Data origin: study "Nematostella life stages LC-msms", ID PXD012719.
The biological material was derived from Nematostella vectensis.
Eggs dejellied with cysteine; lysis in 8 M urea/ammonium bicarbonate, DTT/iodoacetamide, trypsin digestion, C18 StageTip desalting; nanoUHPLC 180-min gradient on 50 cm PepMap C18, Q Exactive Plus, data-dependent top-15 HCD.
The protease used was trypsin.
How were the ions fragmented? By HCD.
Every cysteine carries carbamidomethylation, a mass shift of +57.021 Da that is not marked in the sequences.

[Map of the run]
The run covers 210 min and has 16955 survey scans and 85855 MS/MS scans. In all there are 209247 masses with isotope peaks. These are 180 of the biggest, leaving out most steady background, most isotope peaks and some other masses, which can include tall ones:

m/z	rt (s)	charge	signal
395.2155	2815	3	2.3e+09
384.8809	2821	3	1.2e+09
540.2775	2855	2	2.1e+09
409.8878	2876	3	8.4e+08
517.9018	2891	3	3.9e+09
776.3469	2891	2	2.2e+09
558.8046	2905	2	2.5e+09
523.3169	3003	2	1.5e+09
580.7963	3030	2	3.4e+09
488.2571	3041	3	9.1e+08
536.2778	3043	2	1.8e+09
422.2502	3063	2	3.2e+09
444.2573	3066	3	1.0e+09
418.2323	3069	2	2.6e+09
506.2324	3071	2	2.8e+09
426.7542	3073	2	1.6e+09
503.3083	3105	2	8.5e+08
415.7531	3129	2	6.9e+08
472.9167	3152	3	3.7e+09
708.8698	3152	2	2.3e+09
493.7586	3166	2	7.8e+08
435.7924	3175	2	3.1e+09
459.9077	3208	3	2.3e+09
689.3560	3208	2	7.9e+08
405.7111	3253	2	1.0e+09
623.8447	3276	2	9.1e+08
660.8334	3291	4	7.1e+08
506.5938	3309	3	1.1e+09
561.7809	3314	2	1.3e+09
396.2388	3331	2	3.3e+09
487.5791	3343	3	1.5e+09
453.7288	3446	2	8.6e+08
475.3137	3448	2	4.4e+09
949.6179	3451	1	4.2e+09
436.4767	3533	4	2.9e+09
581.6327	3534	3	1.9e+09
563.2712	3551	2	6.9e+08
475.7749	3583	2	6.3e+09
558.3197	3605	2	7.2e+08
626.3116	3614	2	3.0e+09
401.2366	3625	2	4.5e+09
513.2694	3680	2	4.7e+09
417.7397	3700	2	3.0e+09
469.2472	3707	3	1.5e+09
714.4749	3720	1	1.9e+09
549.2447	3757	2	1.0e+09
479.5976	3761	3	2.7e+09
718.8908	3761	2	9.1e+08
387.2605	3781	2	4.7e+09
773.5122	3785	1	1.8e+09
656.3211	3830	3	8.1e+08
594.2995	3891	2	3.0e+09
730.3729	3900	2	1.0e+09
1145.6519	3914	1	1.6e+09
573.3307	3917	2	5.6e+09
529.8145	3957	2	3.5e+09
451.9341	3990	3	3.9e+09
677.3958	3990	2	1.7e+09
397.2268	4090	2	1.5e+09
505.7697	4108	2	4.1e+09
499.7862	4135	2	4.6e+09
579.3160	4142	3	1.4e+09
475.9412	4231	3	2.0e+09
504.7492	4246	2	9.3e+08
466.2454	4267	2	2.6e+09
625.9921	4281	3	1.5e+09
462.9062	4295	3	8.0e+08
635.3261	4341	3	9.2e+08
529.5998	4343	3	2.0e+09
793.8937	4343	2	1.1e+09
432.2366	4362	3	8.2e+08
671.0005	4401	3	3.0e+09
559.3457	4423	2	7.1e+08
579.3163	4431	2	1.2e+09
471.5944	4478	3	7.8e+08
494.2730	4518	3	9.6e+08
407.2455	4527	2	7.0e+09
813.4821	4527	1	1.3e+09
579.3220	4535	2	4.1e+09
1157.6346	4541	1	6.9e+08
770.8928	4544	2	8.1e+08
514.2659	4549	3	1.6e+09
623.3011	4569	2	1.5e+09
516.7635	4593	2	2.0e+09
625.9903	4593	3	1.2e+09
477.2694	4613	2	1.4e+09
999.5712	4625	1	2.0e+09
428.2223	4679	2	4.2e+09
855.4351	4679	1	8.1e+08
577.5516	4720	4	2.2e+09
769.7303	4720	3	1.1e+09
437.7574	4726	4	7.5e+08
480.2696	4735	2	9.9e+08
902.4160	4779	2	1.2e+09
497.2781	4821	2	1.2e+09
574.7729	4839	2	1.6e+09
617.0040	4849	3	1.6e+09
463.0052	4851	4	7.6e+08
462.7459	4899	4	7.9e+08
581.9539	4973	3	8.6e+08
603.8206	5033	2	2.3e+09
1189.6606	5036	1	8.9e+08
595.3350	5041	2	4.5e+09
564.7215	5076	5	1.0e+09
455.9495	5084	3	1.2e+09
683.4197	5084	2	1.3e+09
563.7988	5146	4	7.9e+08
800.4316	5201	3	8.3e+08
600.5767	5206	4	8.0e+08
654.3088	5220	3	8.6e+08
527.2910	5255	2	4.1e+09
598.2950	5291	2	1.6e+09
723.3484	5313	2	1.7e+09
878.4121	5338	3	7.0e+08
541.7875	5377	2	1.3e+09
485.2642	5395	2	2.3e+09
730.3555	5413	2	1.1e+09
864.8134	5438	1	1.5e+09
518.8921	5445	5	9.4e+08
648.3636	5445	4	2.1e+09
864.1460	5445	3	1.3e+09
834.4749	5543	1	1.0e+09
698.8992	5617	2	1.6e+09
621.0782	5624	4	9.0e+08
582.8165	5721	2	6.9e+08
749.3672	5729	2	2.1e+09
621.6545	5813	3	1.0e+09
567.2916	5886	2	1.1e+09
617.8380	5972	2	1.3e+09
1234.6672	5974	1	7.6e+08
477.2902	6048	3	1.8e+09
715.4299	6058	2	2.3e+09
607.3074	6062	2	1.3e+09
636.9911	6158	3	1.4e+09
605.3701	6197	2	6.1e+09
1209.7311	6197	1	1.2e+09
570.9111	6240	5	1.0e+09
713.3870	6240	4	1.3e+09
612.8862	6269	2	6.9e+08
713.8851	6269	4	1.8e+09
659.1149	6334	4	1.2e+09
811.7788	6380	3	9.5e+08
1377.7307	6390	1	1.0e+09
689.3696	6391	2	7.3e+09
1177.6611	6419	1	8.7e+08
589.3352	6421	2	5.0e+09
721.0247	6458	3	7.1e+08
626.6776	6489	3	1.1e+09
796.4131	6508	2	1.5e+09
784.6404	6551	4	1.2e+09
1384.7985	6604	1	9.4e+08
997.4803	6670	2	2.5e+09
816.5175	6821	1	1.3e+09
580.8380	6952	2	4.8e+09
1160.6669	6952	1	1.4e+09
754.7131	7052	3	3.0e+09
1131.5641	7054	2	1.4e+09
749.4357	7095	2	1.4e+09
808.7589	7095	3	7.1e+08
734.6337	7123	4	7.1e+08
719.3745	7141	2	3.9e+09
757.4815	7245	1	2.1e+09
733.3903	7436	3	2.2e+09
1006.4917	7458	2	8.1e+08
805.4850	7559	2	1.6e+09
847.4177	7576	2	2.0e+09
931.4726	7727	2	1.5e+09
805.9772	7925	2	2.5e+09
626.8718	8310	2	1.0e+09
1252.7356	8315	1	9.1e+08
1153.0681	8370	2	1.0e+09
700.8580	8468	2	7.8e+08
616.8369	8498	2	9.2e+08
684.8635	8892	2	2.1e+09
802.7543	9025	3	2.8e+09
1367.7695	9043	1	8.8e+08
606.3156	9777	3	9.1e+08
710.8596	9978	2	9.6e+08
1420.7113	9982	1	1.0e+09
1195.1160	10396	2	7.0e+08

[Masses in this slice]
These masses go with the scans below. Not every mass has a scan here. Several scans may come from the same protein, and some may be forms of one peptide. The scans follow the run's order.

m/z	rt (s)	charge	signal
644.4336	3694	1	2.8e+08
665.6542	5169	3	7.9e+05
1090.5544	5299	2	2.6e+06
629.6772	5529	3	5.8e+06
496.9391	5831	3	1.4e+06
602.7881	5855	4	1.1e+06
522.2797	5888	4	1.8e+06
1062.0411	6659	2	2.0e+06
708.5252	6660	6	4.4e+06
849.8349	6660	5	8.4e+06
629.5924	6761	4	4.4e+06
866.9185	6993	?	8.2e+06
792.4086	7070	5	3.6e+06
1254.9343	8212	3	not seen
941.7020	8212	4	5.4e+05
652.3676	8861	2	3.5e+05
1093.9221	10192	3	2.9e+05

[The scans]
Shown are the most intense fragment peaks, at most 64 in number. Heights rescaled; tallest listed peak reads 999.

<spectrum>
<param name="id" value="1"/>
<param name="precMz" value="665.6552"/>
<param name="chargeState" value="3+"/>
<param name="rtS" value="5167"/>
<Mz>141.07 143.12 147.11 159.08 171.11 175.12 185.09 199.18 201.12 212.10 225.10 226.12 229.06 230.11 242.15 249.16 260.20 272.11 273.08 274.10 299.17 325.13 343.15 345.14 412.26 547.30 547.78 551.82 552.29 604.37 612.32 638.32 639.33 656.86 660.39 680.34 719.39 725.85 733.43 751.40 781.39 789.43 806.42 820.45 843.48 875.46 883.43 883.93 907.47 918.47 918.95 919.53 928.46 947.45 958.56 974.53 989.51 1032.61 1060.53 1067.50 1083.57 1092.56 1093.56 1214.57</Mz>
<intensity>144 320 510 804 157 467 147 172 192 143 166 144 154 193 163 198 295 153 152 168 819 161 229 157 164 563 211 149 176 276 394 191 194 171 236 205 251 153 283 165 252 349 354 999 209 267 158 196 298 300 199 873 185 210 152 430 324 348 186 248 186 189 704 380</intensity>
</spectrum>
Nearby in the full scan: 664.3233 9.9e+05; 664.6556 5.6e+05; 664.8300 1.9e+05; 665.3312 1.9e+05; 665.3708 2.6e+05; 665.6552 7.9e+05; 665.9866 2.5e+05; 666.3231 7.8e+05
Fragment annotation: 141.07 b2-H2O+, 147.11 y1+, 159.08 b2+, 212.10 b3-H2O+, 230.11 b3+, 260.20 y2+, 274.10 internal DSA, 345.14 b4+, 604.37 y6+, 719.39 y7+, 725.85 y13++, 781.39 b8+, 806.42 y8+, 883.43 y16++, 883.93 y16++ isotope, 907.47 y9+, 918.95 y17++, 928.46 b9+, 947.45 y18++, 1067.50 y10+, 1214.57 y11+
Best match: TGADLSHVFCTSDSASVIK, 99%
Source protein: ATP-dependent (S)-NAD(P)H-hydrate dehydratase (v1g162096, A7RRZ8)

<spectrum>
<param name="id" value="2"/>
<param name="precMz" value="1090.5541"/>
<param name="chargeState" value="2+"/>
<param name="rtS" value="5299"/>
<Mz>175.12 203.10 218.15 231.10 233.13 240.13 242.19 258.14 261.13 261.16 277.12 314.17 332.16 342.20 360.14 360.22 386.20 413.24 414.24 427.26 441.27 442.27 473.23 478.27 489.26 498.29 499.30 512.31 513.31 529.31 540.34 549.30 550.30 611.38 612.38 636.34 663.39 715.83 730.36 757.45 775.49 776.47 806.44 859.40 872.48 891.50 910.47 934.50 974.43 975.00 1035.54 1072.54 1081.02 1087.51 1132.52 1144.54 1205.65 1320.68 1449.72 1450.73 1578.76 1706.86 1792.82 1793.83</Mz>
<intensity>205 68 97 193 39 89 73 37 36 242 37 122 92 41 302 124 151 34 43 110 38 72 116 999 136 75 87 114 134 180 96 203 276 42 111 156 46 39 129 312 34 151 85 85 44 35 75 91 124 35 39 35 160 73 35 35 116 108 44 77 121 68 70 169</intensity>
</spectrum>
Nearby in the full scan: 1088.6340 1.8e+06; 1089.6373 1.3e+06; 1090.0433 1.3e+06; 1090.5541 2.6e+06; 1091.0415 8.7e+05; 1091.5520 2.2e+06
Fragment annotation: none made
Best match: no confident match

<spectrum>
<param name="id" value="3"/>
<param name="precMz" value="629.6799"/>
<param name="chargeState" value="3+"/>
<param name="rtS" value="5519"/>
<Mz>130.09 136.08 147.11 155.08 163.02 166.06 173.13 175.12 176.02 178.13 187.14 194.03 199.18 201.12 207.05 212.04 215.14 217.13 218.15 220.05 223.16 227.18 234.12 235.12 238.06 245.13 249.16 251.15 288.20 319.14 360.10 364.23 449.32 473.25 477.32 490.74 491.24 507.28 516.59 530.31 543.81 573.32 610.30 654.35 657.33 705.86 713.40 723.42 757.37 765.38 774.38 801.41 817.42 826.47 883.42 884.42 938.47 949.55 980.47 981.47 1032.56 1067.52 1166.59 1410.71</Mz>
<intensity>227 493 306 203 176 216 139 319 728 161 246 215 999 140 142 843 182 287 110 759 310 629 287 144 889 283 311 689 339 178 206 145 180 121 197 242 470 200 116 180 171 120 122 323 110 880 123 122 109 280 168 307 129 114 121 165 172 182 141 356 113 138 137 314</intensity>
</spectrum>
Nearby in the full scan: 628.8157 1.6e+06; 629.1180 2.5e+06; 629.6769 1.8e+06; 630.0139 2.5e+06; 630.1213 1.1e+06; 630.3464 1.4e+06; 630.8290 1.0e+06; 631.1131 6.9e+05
Fragment annotation: 130.09 y1-NH3+, 147.11 y1+, 199.18 a2+, 201.12 y2-NH3+, 218.15 y2+, 227.18 b2+, 364.23 internal ILH, 449.32 a4+, 477.32 b4+, 507.28 y5+, 516.59 y13+++, 543.81 b9++, 610.30 internal PFVEH, 654.35 y6+, 657.33 y11++, 705.86 y12++, 757.37 internal PFVEHF, 765.38 y13-H2O++, 774.38 y13++, 801.41 y7+, 938.47 y8+, 949.55 b8+, 1067.52 y9+, 1166.59 y10+, 1410.71 y12+
Best match: IILHPFVEHFFSTTAK, 99%
Source protein: JmjC domain-containing protein (NEMVEDRAFT_v1g159444, A7RJB5)

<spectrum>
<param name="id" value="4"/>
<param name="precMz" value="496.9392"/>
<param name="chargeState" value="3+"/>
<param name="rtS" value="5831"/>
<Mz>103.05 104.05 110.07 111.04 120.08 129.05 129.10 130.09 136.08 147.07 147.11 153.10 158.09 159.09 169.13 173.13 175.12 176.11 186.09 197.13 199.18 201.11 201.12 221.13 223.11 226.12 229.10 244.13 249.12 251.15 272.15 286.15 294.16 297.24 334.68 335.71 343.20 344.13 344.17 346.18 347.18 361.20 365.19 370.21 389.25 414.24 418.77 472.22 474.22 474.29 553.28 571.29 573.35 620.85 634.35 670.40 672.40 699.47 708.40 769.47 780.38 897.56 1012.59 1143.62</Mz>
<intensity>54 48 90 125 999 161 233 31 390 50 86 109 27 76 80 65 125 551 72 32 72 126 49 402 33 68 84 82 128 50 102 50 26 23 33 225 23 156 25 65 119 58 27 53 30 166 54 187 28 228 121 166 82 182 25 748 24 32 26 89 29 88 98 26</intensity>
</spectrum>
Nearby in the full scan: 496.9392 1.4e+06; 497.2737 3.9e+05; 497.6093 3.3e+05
Fragment annotation: 104.05 immonium M, 120.08 immonium F, 158.09 y1-NH3+, 159.09 immonium W, 169.13 internal VP-CO, 175.12 y1+, 197.13 internal VP, 201.11 internal PM-CO, 221.13 a2+, 229.10 internal PM, 244.13 internal DK, 249.12 b2+, 335.71 y5++, 343.20 internal DKV, 344.13 internal PMD, 346.18 b3+, 361.20 y2+, 414.24 y10+++, 472.22 internal PMDK, 474.29 y3+, 571.29 internal PMDKV, 573.35 y4+, 620.85 y10++, 670.40 y5+, 769.47 y6+, 897.56 y7+, 1012.59 y8+
Best match: FTPMDKVPVLWR, 99%
Source protein: JmjC domain-containing protein (NEMVEDRAFT_v1g159444, A7RJB5)

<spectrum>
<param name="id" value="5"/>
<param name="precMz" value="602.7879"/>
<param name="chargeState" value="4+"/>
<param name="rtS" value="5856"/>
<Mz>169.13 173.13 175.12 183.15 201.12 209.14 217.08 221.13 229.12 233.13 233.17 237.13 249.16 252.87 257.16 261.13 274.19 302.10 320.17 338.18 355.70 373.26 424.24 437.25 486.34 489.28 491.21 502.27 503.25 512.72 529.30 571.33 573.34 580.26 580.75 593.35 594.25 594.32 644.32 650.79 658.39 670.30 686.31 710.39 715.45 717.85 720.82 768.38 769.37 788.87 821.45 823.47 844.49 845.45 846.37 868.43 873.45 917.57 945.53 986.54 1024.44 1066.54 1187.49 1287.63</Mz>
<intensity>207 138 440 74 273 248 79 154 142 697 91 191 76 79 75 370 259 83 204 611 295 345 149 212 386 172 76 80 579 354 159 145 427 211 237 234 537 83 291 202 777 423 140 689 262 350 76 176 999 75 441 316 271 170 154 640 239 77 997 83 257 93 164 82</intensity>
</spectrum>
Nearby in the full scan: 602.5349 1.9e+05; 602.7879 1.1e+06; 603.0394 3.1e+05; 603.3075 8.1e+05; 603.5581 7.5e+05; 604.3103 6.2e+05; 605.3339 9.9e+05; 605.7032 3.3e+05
Fragment annotation: 175.12 y1+, 257.16 y2-NH3+, 274.19 y2+, 373.26 y3+, 486.34 y4+, 512.72 b8++, 594.25 b9++, 650.79 b10++, 658.39 y6+, 686.31 b11++, 720.82 b12-H2O++, 821.45 y7+, 1024.44 b8+, 1187.49 b9+
Best match: AFHHWTEDYLASEYGDLVVR, 99%
Source protein: JmjC domain-containing protein (NEMVEDRAFT_v1g159444, A7RJB5)

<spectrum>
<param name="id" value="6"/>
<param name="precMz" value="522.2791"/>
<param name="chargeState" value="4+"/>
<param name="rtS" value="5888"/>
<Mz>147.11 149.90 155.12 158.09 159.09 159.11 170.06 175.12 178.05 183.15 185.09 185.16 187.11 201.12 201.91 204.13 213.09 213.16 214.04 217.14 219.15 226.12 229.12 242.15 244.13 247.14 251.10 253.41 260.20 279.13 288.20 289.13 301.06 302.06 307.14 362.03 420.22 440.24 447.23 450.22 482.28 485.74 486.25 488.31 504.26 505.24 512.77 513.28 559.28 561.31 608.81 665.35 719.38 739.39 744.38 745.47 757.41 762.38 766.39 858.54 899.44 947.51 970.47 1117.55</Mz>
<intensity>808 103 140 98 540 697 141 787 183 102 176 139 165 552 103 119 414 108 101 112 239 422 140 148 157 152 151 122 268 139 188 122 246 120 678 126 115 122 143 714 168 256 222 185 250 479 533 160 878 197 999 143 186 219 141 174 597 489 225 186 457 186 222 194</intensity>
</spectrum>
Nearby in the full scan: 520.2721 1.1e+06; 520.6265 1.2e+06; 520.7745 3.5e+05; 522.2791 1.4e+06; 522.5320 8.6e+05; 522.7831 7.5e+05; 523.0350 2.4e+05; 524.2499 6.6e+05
Fragment annotation: 147.11 y1+, 185.16 internal IV-CO, 201.12 a2+, 213.16 internal IV, 219.15 internal VF-CO, 229.12 b2+, 244.13 internal DK, 247.14 internal VF, 289.13 y2-H2O+, 307.14 y2+, 420.22 y3+, 450.22 y7++, 485.74 y8++, 486.25 internal DKLE, 559.28 y9++, 608.81 y10++, 665.35 y11++, 739.39 b7-H2O+, 744.38 y13++, 757.41 b7+, 762.38 y6+, 899.44 y7+, 970.47 y8+, 1117.55 y9+
Best match: LDKLESAIVFAHNDLLCK, 99%
Source protein: Probable ethanolamine kinase (etnk, A7SK27)

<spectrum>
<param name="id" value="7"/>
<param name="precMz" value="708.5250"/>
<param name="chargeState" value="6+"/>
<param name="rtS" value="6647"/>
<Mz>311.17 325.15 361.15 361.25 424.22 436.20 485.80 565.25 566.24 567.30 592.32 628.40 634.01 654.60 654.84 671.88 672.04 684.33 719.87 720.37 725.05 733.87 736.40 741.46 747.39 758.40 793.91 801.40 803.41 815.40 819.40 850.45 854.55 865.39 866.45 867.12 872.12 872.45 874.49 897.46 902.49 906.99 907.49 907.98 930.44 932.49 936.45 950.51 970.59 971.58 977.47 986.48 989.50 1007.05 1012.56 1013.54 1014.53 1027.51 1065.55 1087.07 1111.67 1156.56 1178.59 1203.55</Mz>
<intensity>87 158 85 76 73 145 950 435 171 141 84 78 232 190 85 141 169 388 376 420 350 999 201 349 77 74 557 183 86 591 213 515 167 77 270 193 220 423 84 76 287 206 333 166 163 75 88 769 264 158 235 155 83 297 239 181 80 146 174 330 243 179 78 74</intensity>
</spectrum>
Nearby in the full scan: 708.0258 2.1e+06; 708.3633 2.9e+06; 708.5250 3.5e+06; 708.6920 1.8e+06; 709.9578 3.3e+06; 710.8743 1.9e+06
Fragment annotation: 311.17 internal PNV, 361.15 internal TVC, 361.25 y3+, 436.20 b3+, 485.80 y8++, 565.25 b4+, 567.30 y14+++, 628.40 y6+, 634.01 y16+++, 671.88 y11++, 684.33 b11++, 725.05 y18+++, 733.87 b12++, 736.40 y12++, 793.91 y13++, 815.40 b13++, 850.45 y14++, 872.12 y23+++, 872.45 y23+++ isotope, 906.99 y15++, 907.49 y15++ isotope, 950.51 y16++, 970.59 y8+, 977.47 b17-H2O++, 986.48 b17++, 1007.05 y17++, 1027.51 b18-NH3++, 1087.07 y18++, 1156.56 b9+
Best match: CKFEPPIFHPNVYPSGTVCLSLLDEEKDWRPAVTIK as its M+3 isotope, 90%
Source protein: UBC core domain-containing protein (NEMVEDRAFT_v1g159579, A7RJU1)

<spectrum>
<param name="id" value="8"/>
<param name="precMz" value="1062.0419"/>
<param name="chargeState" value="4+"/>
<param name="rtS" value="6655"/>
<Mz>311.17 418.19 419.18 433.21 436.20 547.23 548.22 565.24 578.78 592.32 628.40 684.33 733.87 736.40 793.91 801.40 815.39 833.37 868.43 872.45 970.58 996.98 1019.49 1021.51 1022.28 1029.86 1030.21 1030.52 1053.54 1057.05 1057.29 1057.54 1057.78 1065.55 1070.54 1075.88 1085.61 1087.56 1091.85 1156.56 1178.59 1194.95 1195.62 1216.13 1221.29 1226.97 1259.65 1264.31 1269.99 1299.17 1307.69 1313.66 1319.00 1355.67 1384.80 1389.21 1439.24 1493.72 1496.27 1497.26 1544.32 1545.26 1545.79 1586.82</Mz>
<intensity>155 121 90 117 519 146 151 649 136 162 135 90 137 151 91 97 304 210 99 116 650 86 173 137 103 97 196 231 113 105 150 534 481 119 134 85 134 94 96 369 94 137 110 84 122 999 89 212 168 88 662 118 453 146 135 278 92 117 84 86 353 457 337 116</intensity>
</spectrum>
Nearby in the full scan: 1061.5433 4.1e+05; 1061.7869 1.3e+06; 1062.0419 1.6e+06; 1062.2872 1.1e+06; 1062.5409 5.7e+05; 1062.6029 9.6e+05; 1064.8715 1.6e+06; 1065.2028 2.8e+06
Fragment annotation: 311.17 internal PNV, 418.19 b3-H2O+, 419.18 b3-NH3+, 436.20 b3+, 547.23 b4-H2O+, 548.22 b4-NH3+, 565.24 b4+, 578.78 b9++, 592.32 internal PPIFH, 628.40 y6+, 684.33 b11++, 733.87 b12++, 736.40 y12++, 793.91 y13++, 815.39 b13++, 872.45 b7+, 970.58 y8+, 1019.49 b8+, 1029.86 y27+++, 1057.05 precursor-H2O++++, 1057.29 precursor-NH3++++, 1057.54 precursor-NH3++++ isotope, 1057.78 precursor-NH3++++ 2nd isotope, 1085.61 y9+, 1091.85 b28+++, 1156.56 b9+, 1226.97 y32+++, 1269.99 y33+++, 1299.17 y23-NH3++, 1307.69 y23++, 1319.00 y34+++, 1389.21 y24++, 1586.82 y13+
Best match: CKFEPPIFHPNVYPSGTVCLSLLDEEKDWRPAVTIK as its M+2 isotope, 90%
Source protein: UBC core domain-containing protein (NEMVEDRAFT_v1g159579, A7RJU1)

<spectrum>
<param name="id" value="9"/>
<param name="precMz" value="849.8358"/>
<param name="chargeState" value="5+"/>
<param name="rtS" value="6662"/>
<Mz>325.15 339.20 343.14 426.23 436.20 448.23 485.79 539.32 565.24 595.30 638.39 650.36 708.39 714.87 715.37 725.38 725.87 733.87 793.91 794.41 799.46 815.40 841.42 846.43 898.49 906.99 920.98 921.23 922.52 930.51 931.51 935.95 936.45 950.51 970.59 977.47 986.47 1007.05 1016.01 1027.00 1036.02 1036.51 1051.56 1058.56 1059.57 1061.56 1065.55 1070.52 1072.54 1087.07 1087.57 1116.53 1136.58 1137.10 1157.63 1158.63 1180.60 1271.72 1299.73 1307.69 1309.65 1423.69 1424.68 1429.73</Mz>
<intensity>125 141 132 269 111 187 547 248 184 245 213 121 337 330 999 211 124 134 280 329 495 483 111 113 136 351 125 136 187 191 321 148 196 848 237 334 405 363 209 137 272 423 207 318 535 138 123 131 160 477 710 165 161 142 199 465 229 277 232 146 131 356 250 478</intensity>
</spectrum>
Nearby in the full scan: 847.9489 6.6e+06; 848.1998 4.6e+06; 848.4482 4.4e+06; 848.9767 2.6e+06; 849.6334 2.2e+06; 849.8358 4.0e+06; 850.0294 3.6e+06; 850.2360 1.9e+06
Fragment annotation: 436.20 b3+, 448.23 internal HPNV, 485.79 y8++, 565.24 b4+, 733.87 b12++, 793.91 y13++, 794.41 y13++ isotope, 815.40 b13++, 898.49 y15-NH3++, 906.99 y15++, 935.95 b16++, 936.45 b16++ isotope, 950.51 y16++, 970.59 y8+, 977.47 b17-H2O++, 986.47 b17++, 1007.05 y17++, 1027.00 b18-H2O++, 1036.02 b18++, 1036.51 b18++ isotope, 1087.07 y18++, 1087.57 y18++ isotope, 1307.69 y23++, 1429.73 y25-H2O++
Best match: CKFEPPIFHPNVYPSGTVCLSLLDEEKDWRPAVTIK as its M+2 isotope, 90%
Source protein: UBC core domain-containing protein (NEMVEDRAFT_v1g159579, A7RJU1)

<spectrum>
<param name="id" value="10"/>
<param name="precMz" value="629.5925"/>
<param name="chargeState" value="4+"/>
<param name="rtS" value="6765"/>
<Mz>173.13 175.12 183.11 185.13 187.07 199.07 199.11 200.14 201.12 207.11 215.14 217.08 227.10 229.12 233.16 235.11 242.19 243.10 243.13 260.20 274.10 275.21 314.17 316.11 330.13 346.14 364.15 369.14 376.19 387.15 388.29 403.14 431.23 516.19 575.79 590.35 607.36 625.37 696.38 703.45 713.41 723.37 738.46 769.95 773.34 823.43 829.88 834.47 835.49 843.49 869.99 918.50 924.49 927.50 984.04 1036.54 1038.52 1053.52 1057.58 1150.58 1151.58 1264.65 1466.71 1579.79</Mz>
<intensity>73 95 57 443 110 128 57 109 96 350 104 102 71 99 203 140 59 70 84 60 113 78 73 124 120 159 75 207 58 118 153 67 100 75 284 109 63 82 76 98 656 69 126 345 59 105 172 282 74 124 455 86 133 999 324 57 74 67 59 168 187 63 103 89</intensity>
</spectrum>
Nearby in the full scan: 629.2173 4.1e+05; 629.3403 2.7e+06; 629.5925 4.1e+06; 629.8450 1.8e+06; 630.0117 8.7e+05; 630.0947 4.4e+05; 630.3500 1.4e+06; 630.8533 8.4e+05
Fragment annotation: 173.13 internal SL-CO, 183.11 internal SL-H2O, 185.13 b2+, 187.07 internal DA, 199.07 internal ES-H2O, 201.12 internal SL, 207.11 internal SF-CO, 215.14 internal LE-CO, 217.08 internal ES, 229.12 internal ID, 235.11 internal SF, 242.19 internal LK, 243.13 internal LE, 275.21 y2+, 314.17 b3+, 316.11 internal DAE, 346.14 internal ESF-H2O, 364.15 internal ESF, 376.19 internal FID, 388.29 y3+, 590.35 y5+, 713.41 y13++, 769.95 y14++, 834.47 y15++, 869.99 y16++, 918.50 y17-H2O++, 927.50 y17++, 984.04 y18++, 1057.58 y19++
Best match: ALESFIDAELPRPSLGDLSDLKK as its M+1 isotope, 99%
Source protein: Sorting nexin-8 (NEMVEDRAFT_v1g248001, A7SXR2)

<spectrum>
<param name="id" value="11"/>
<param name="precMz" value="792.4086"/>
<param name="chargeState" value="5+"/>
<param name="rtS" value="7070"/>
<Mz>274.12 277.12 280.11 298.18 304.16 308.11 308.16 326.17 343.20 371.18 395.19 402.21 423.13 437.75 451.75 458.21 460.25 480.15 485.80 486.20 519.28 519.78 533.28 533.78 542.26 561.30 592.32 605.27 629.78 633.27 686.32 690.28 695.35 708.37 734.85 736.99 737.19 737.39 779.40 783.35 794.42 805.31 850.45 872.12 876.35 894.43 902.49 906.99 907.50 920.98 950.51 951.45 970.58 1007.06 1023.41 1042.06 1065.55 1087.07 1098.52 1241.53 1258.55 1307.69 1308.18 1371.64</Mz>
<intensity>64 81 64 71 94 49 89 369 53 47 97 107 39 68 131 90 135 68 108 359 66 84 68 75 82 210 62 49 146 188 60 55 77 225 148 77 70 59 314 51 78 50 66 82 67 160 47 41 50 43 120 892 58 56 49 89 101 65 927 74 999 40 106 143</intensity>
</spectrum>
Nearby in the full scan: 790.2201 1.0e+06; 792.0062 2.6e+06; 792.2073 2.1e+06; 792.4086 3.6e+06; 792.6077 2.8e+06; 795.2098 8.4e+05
Fragment annotation: 277.12 b2+, 485.80 y8++, 850.45 y14++, 872.12 y23+++, 906.99 y15++, 907.50 y15++ isotope, 950.51 y16++, 970.58 y8+, 1007.06 y17++, 1087.07 y18++, 1307.69 y23++, 1308.18 y23++ isotope, 1371.64 b24++
Best match: FEPPIFHPNVYPSGTVCLSLLDEEKDWRPAVTIK as its M+3 isotope, 80% or FEPPIFHPN[Deamidated]VYPSGTVCLSLLDEEKDWRPAVTIK as its M+2 isotope, 10%
A deamidated peptide is hard to tell from a heavier isotope of the unmodified one.
Source protein: UBC core domain-containing protein (NEMVEDRAFT_v1g159579, A7RJU1)

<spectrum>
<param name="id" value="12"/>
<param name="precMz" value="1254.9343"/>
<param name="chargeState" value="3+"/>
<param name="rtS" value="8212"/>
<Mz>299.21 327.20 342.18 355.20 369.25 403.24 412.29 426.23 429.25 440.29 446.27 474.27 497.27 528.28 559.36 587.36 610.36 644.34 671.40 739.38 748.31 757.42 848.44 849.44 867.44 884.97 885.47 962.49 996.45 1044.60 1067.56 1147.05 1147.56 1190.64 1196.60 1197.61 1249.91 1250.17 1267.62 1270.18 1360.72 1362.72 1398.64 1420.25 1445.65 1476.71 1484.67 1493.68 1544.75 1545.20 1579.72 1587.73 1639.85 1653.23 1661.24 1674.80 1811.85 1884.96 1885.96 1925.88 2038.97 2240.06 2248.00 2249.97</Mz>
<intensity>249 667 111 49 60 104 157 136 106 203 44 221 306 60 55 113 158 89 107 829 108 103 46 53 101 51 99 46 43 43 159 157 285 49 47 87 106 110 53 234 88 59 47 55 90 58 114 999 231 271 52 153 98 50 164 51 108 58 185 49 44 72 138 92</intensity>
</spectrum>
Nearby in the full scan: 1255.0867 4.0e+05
Fragment annotation: 299.21 a4+, 327.20 b4+, 403.24 internal AAIF, 412.29 a5+, 426.23 internal SLQP, 440.29 b5+, 528.28 y4+, 559.36 a6+, 587.36 b6+, 739.38 y6+, 757.42 b8-H2O+, 849.44 y7-H2O+, 867.44 y7+, 962.49 y8-H2O+, 1067.56 y9+, 1196.60 y10+, 1197.61 y10+ isotope, 1267.62 y11+, 1484.67 y26-H2O++, 1493.68 y26++, 1587.73 y28++, 1661.24 y29++, 1674.80 y14+, 1811.85 y15+, 1925.88 y16+, 2038.97 y17+
Best match: LAAAIFSTPPSSTYDEALNHFEMAESLQPNFFSK as its M+2 isotope, 90%
Source protein: Regulator of microtubule dynamics protein 1 (NEMVEDRAFT_v1g129440, A7SS47)

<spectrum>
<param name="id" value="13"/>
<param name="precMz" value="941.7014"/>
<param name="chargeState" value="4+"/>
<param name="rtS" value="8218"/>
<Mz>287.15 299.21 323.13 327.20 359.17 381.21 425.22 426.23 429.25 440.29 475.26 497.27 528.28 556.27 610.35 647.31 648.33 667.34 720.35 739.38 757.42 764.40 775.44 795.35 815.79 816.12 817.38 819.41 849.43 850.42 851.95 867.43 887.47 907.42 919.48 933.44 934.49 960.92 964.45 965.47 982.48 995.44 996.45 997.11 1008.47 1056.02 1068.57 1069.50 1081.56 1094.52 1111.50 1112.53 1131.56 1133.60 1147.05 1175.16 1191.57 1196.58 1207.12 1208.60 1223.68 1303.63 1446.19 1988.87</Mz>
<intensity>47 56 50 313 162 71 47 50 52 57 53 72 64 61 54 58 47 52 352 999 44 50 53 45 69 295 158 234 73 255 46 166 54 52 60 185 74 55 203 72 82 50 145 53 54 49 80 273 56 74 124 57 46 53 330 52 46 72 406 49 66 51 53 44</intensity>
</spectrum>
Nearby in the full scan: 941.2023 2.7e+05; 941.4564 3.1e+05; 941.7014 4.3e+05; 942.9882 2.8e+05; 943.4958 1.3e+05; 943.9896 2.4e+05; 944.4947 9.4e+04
Fragment annotation: 299.21 a4+, 327.20 b4+, 359.17 internal PNF, 381.21 y3+, 425.22 y7-H2O++, 440.29 b5+, 528.28 y4+, 739.38 y6+, 757.42 b8-H2O+, 775.44 b8+, 849.43 y7-H2O+, 850.42 y7-NH3+, 867.43 y7+, 1111.50 y19-NH3++, 1196.58 y10+
Best match: LAAAIFSTPPSSTYDEALNHFEMAESLQPNFFSK as its M+3 isotope, 45% or LAAAIFSTPPSSTYDEALN[Deamidated]HFEMAESLQPNFFSK as its M+2 isotope, 15%
A deamidated peptide is hard to tell from a heavier isotope of the unmodified one.
Source protein: Regulator of microtubule dynamics protein 1 (NEMVEDRAFT_v1g129440, A7SS47), if the peptide is right

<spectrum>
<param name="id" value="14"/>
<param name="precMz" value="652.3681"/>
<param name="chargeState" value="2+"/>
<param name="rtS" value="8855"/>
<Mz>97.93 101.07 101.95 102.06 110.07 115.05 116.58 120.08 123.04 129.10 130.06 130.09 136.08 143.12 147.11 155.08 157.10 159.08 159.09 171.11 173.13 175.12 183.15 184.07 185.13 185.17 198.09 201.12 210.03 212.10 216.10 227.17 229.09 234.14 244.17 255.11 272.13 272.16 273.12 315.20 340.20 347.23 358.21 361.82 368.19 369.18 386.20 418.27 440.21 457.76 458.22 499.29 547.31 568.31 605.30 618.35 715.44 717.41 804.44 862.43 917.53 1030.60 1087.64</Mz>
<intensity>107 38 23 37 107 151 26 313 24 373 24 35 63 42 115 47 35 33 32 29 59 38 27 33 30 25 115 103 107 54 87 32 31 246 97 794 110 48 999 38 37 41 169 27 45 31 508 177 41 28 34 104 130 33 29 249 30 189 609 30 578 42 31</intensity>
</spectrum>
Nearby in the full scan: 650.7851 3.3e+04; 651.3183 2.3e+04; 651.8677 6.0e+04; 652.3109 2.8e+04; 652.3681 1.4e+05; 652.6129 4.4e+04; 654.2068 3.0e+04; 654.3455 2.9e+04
Fragment annotation: none made
Best match: unassigned

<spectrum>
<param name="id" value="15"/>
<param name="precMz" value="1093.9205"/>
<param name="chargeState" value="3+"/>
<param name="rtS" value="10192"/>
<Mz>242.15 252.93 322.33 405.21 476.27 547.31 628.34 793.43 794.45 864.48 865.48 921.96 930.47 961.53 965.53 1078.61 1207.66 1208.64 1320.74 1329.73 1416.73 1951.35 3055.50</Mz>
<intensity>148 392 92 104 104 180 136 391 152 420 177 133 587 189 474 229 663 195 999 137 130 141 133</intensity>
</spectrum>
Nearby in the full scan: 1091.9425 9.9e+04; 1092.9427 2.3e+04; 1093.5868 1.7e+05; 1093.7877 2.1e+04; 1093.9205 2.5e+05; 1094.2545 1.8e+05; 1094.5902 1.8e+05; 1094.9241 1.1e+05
Fragment annotation: 242.15 b2+, 405.21 b3+, 476.27 y4+, 547.31 y5+, 793.43 y7+, 864.48 y8+, 921.96 b17-NH3++, 930.47 b17++, 965.53 y9+, 1078.61 y10+, 1207.66 y11+, 1320.74 y12+
Best match: LQYLNTARPTAVNMTNAVIELTAFVADLTK as its M+1 isotope, 85%
Source protein: Methylthioribose-1-phosphate isomerase (v1g237765, A7RF00)

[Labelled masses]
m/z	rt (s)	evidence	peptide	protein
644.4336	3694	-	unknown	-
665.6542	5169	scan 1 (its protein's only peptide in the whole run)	TGADLSHVFCTSDSASVIK	v1g162096 (rests on one peptide)
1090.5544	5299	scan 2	unknown	-
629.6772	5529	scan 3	IILHPFVEHFFSTTAK	JmjC domain-containing protein (A7RJB5)
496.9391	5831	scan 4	FTPMDKVPVLWR	JmjC domain-containing protein (A7RJB5)
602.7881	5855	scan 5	AFHHWTEDYLASEYGDLVVR	JmjC domain-containing protein (A7RJB5)
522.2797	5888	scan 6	LDKLESAIVFAHNDLLCK	etnk
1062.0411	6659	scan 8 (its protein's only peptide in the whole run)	CKFEPPIFHPNVYPSGTVCLSLLDEEKDWRPAVTIK as its M+2 isotope	UBC core domain-containing protein (A7RJU1) (rests on one peptide)
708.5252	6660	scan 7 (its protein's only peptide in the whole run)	CKFEPPIFHPNVYPSGTVCLSLLDEEKDWRPAVTIK as its M+3 isotope	UBC core domain-containing protein (A7RJU1) (rests on one peptide)
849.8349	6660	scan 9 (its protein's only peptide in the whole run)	CKFEPPIFHPNVYPSGTVCLSLLDEEKDWRPAVTIK as its M+2 isotope	UBC core domain-containing protein (A7RJU1) (rests on one peptide)
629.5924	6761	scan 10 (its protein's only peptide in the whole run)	ALESFIDAELPRPSLGDLSDLKK as its M+1 isotope	Sorting nexin-8 (A7SXR2) (rests on one peptide)
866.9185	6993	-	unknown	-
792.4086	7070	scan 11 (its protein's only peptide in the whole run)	FEPPIFHPNVYPSGTVCLSLLDEEKDWRPAVTIK as its M+3 isotope (uncertain)	UBC core domain-containing protein (A7RJU1) (rests on one peptide)
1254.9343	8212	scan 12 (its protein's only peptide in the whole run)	LAAAIFSTPPSSTYDEALNHFEMAESLQPNFFSK as its M+2 isotope	Regulator of microtubule dynamics protein 1 (A7SS47) (rests on one peptide)
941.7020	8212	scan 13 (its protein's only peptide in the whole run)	LAAAIFSTPPSSTYDEALNHFEMAESLQPNFFSK as its M+3 isotope (only a guess)	Regulator of microtubule dynamics protein 1 (A7SS47), if the peptide is right (rests on one peptide)
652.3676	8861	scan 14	unknown	-
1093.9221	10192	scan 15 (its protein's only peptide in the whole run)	LQYLNTARPTAVNMTNAVIELTAFVADLTK as its M+1 isotope	v1g237765 (rests on one peptide)

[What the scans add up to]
- Scans 3, 4 and 5: 3 peptides of JmjC domain-containing protein (NEMVEDRAFT_v1g159444, A7RJB5). These scans cover residues 76-95, 292-303 and 334-349 of its 510 residues.
- Scans 7, 8, 9 and 11: 2 peptides of UBC core domain-containing protein (NEMVEDRAFT_v1g159579, A7RJU1). These scans cover residues 75-110 of its 158 residues.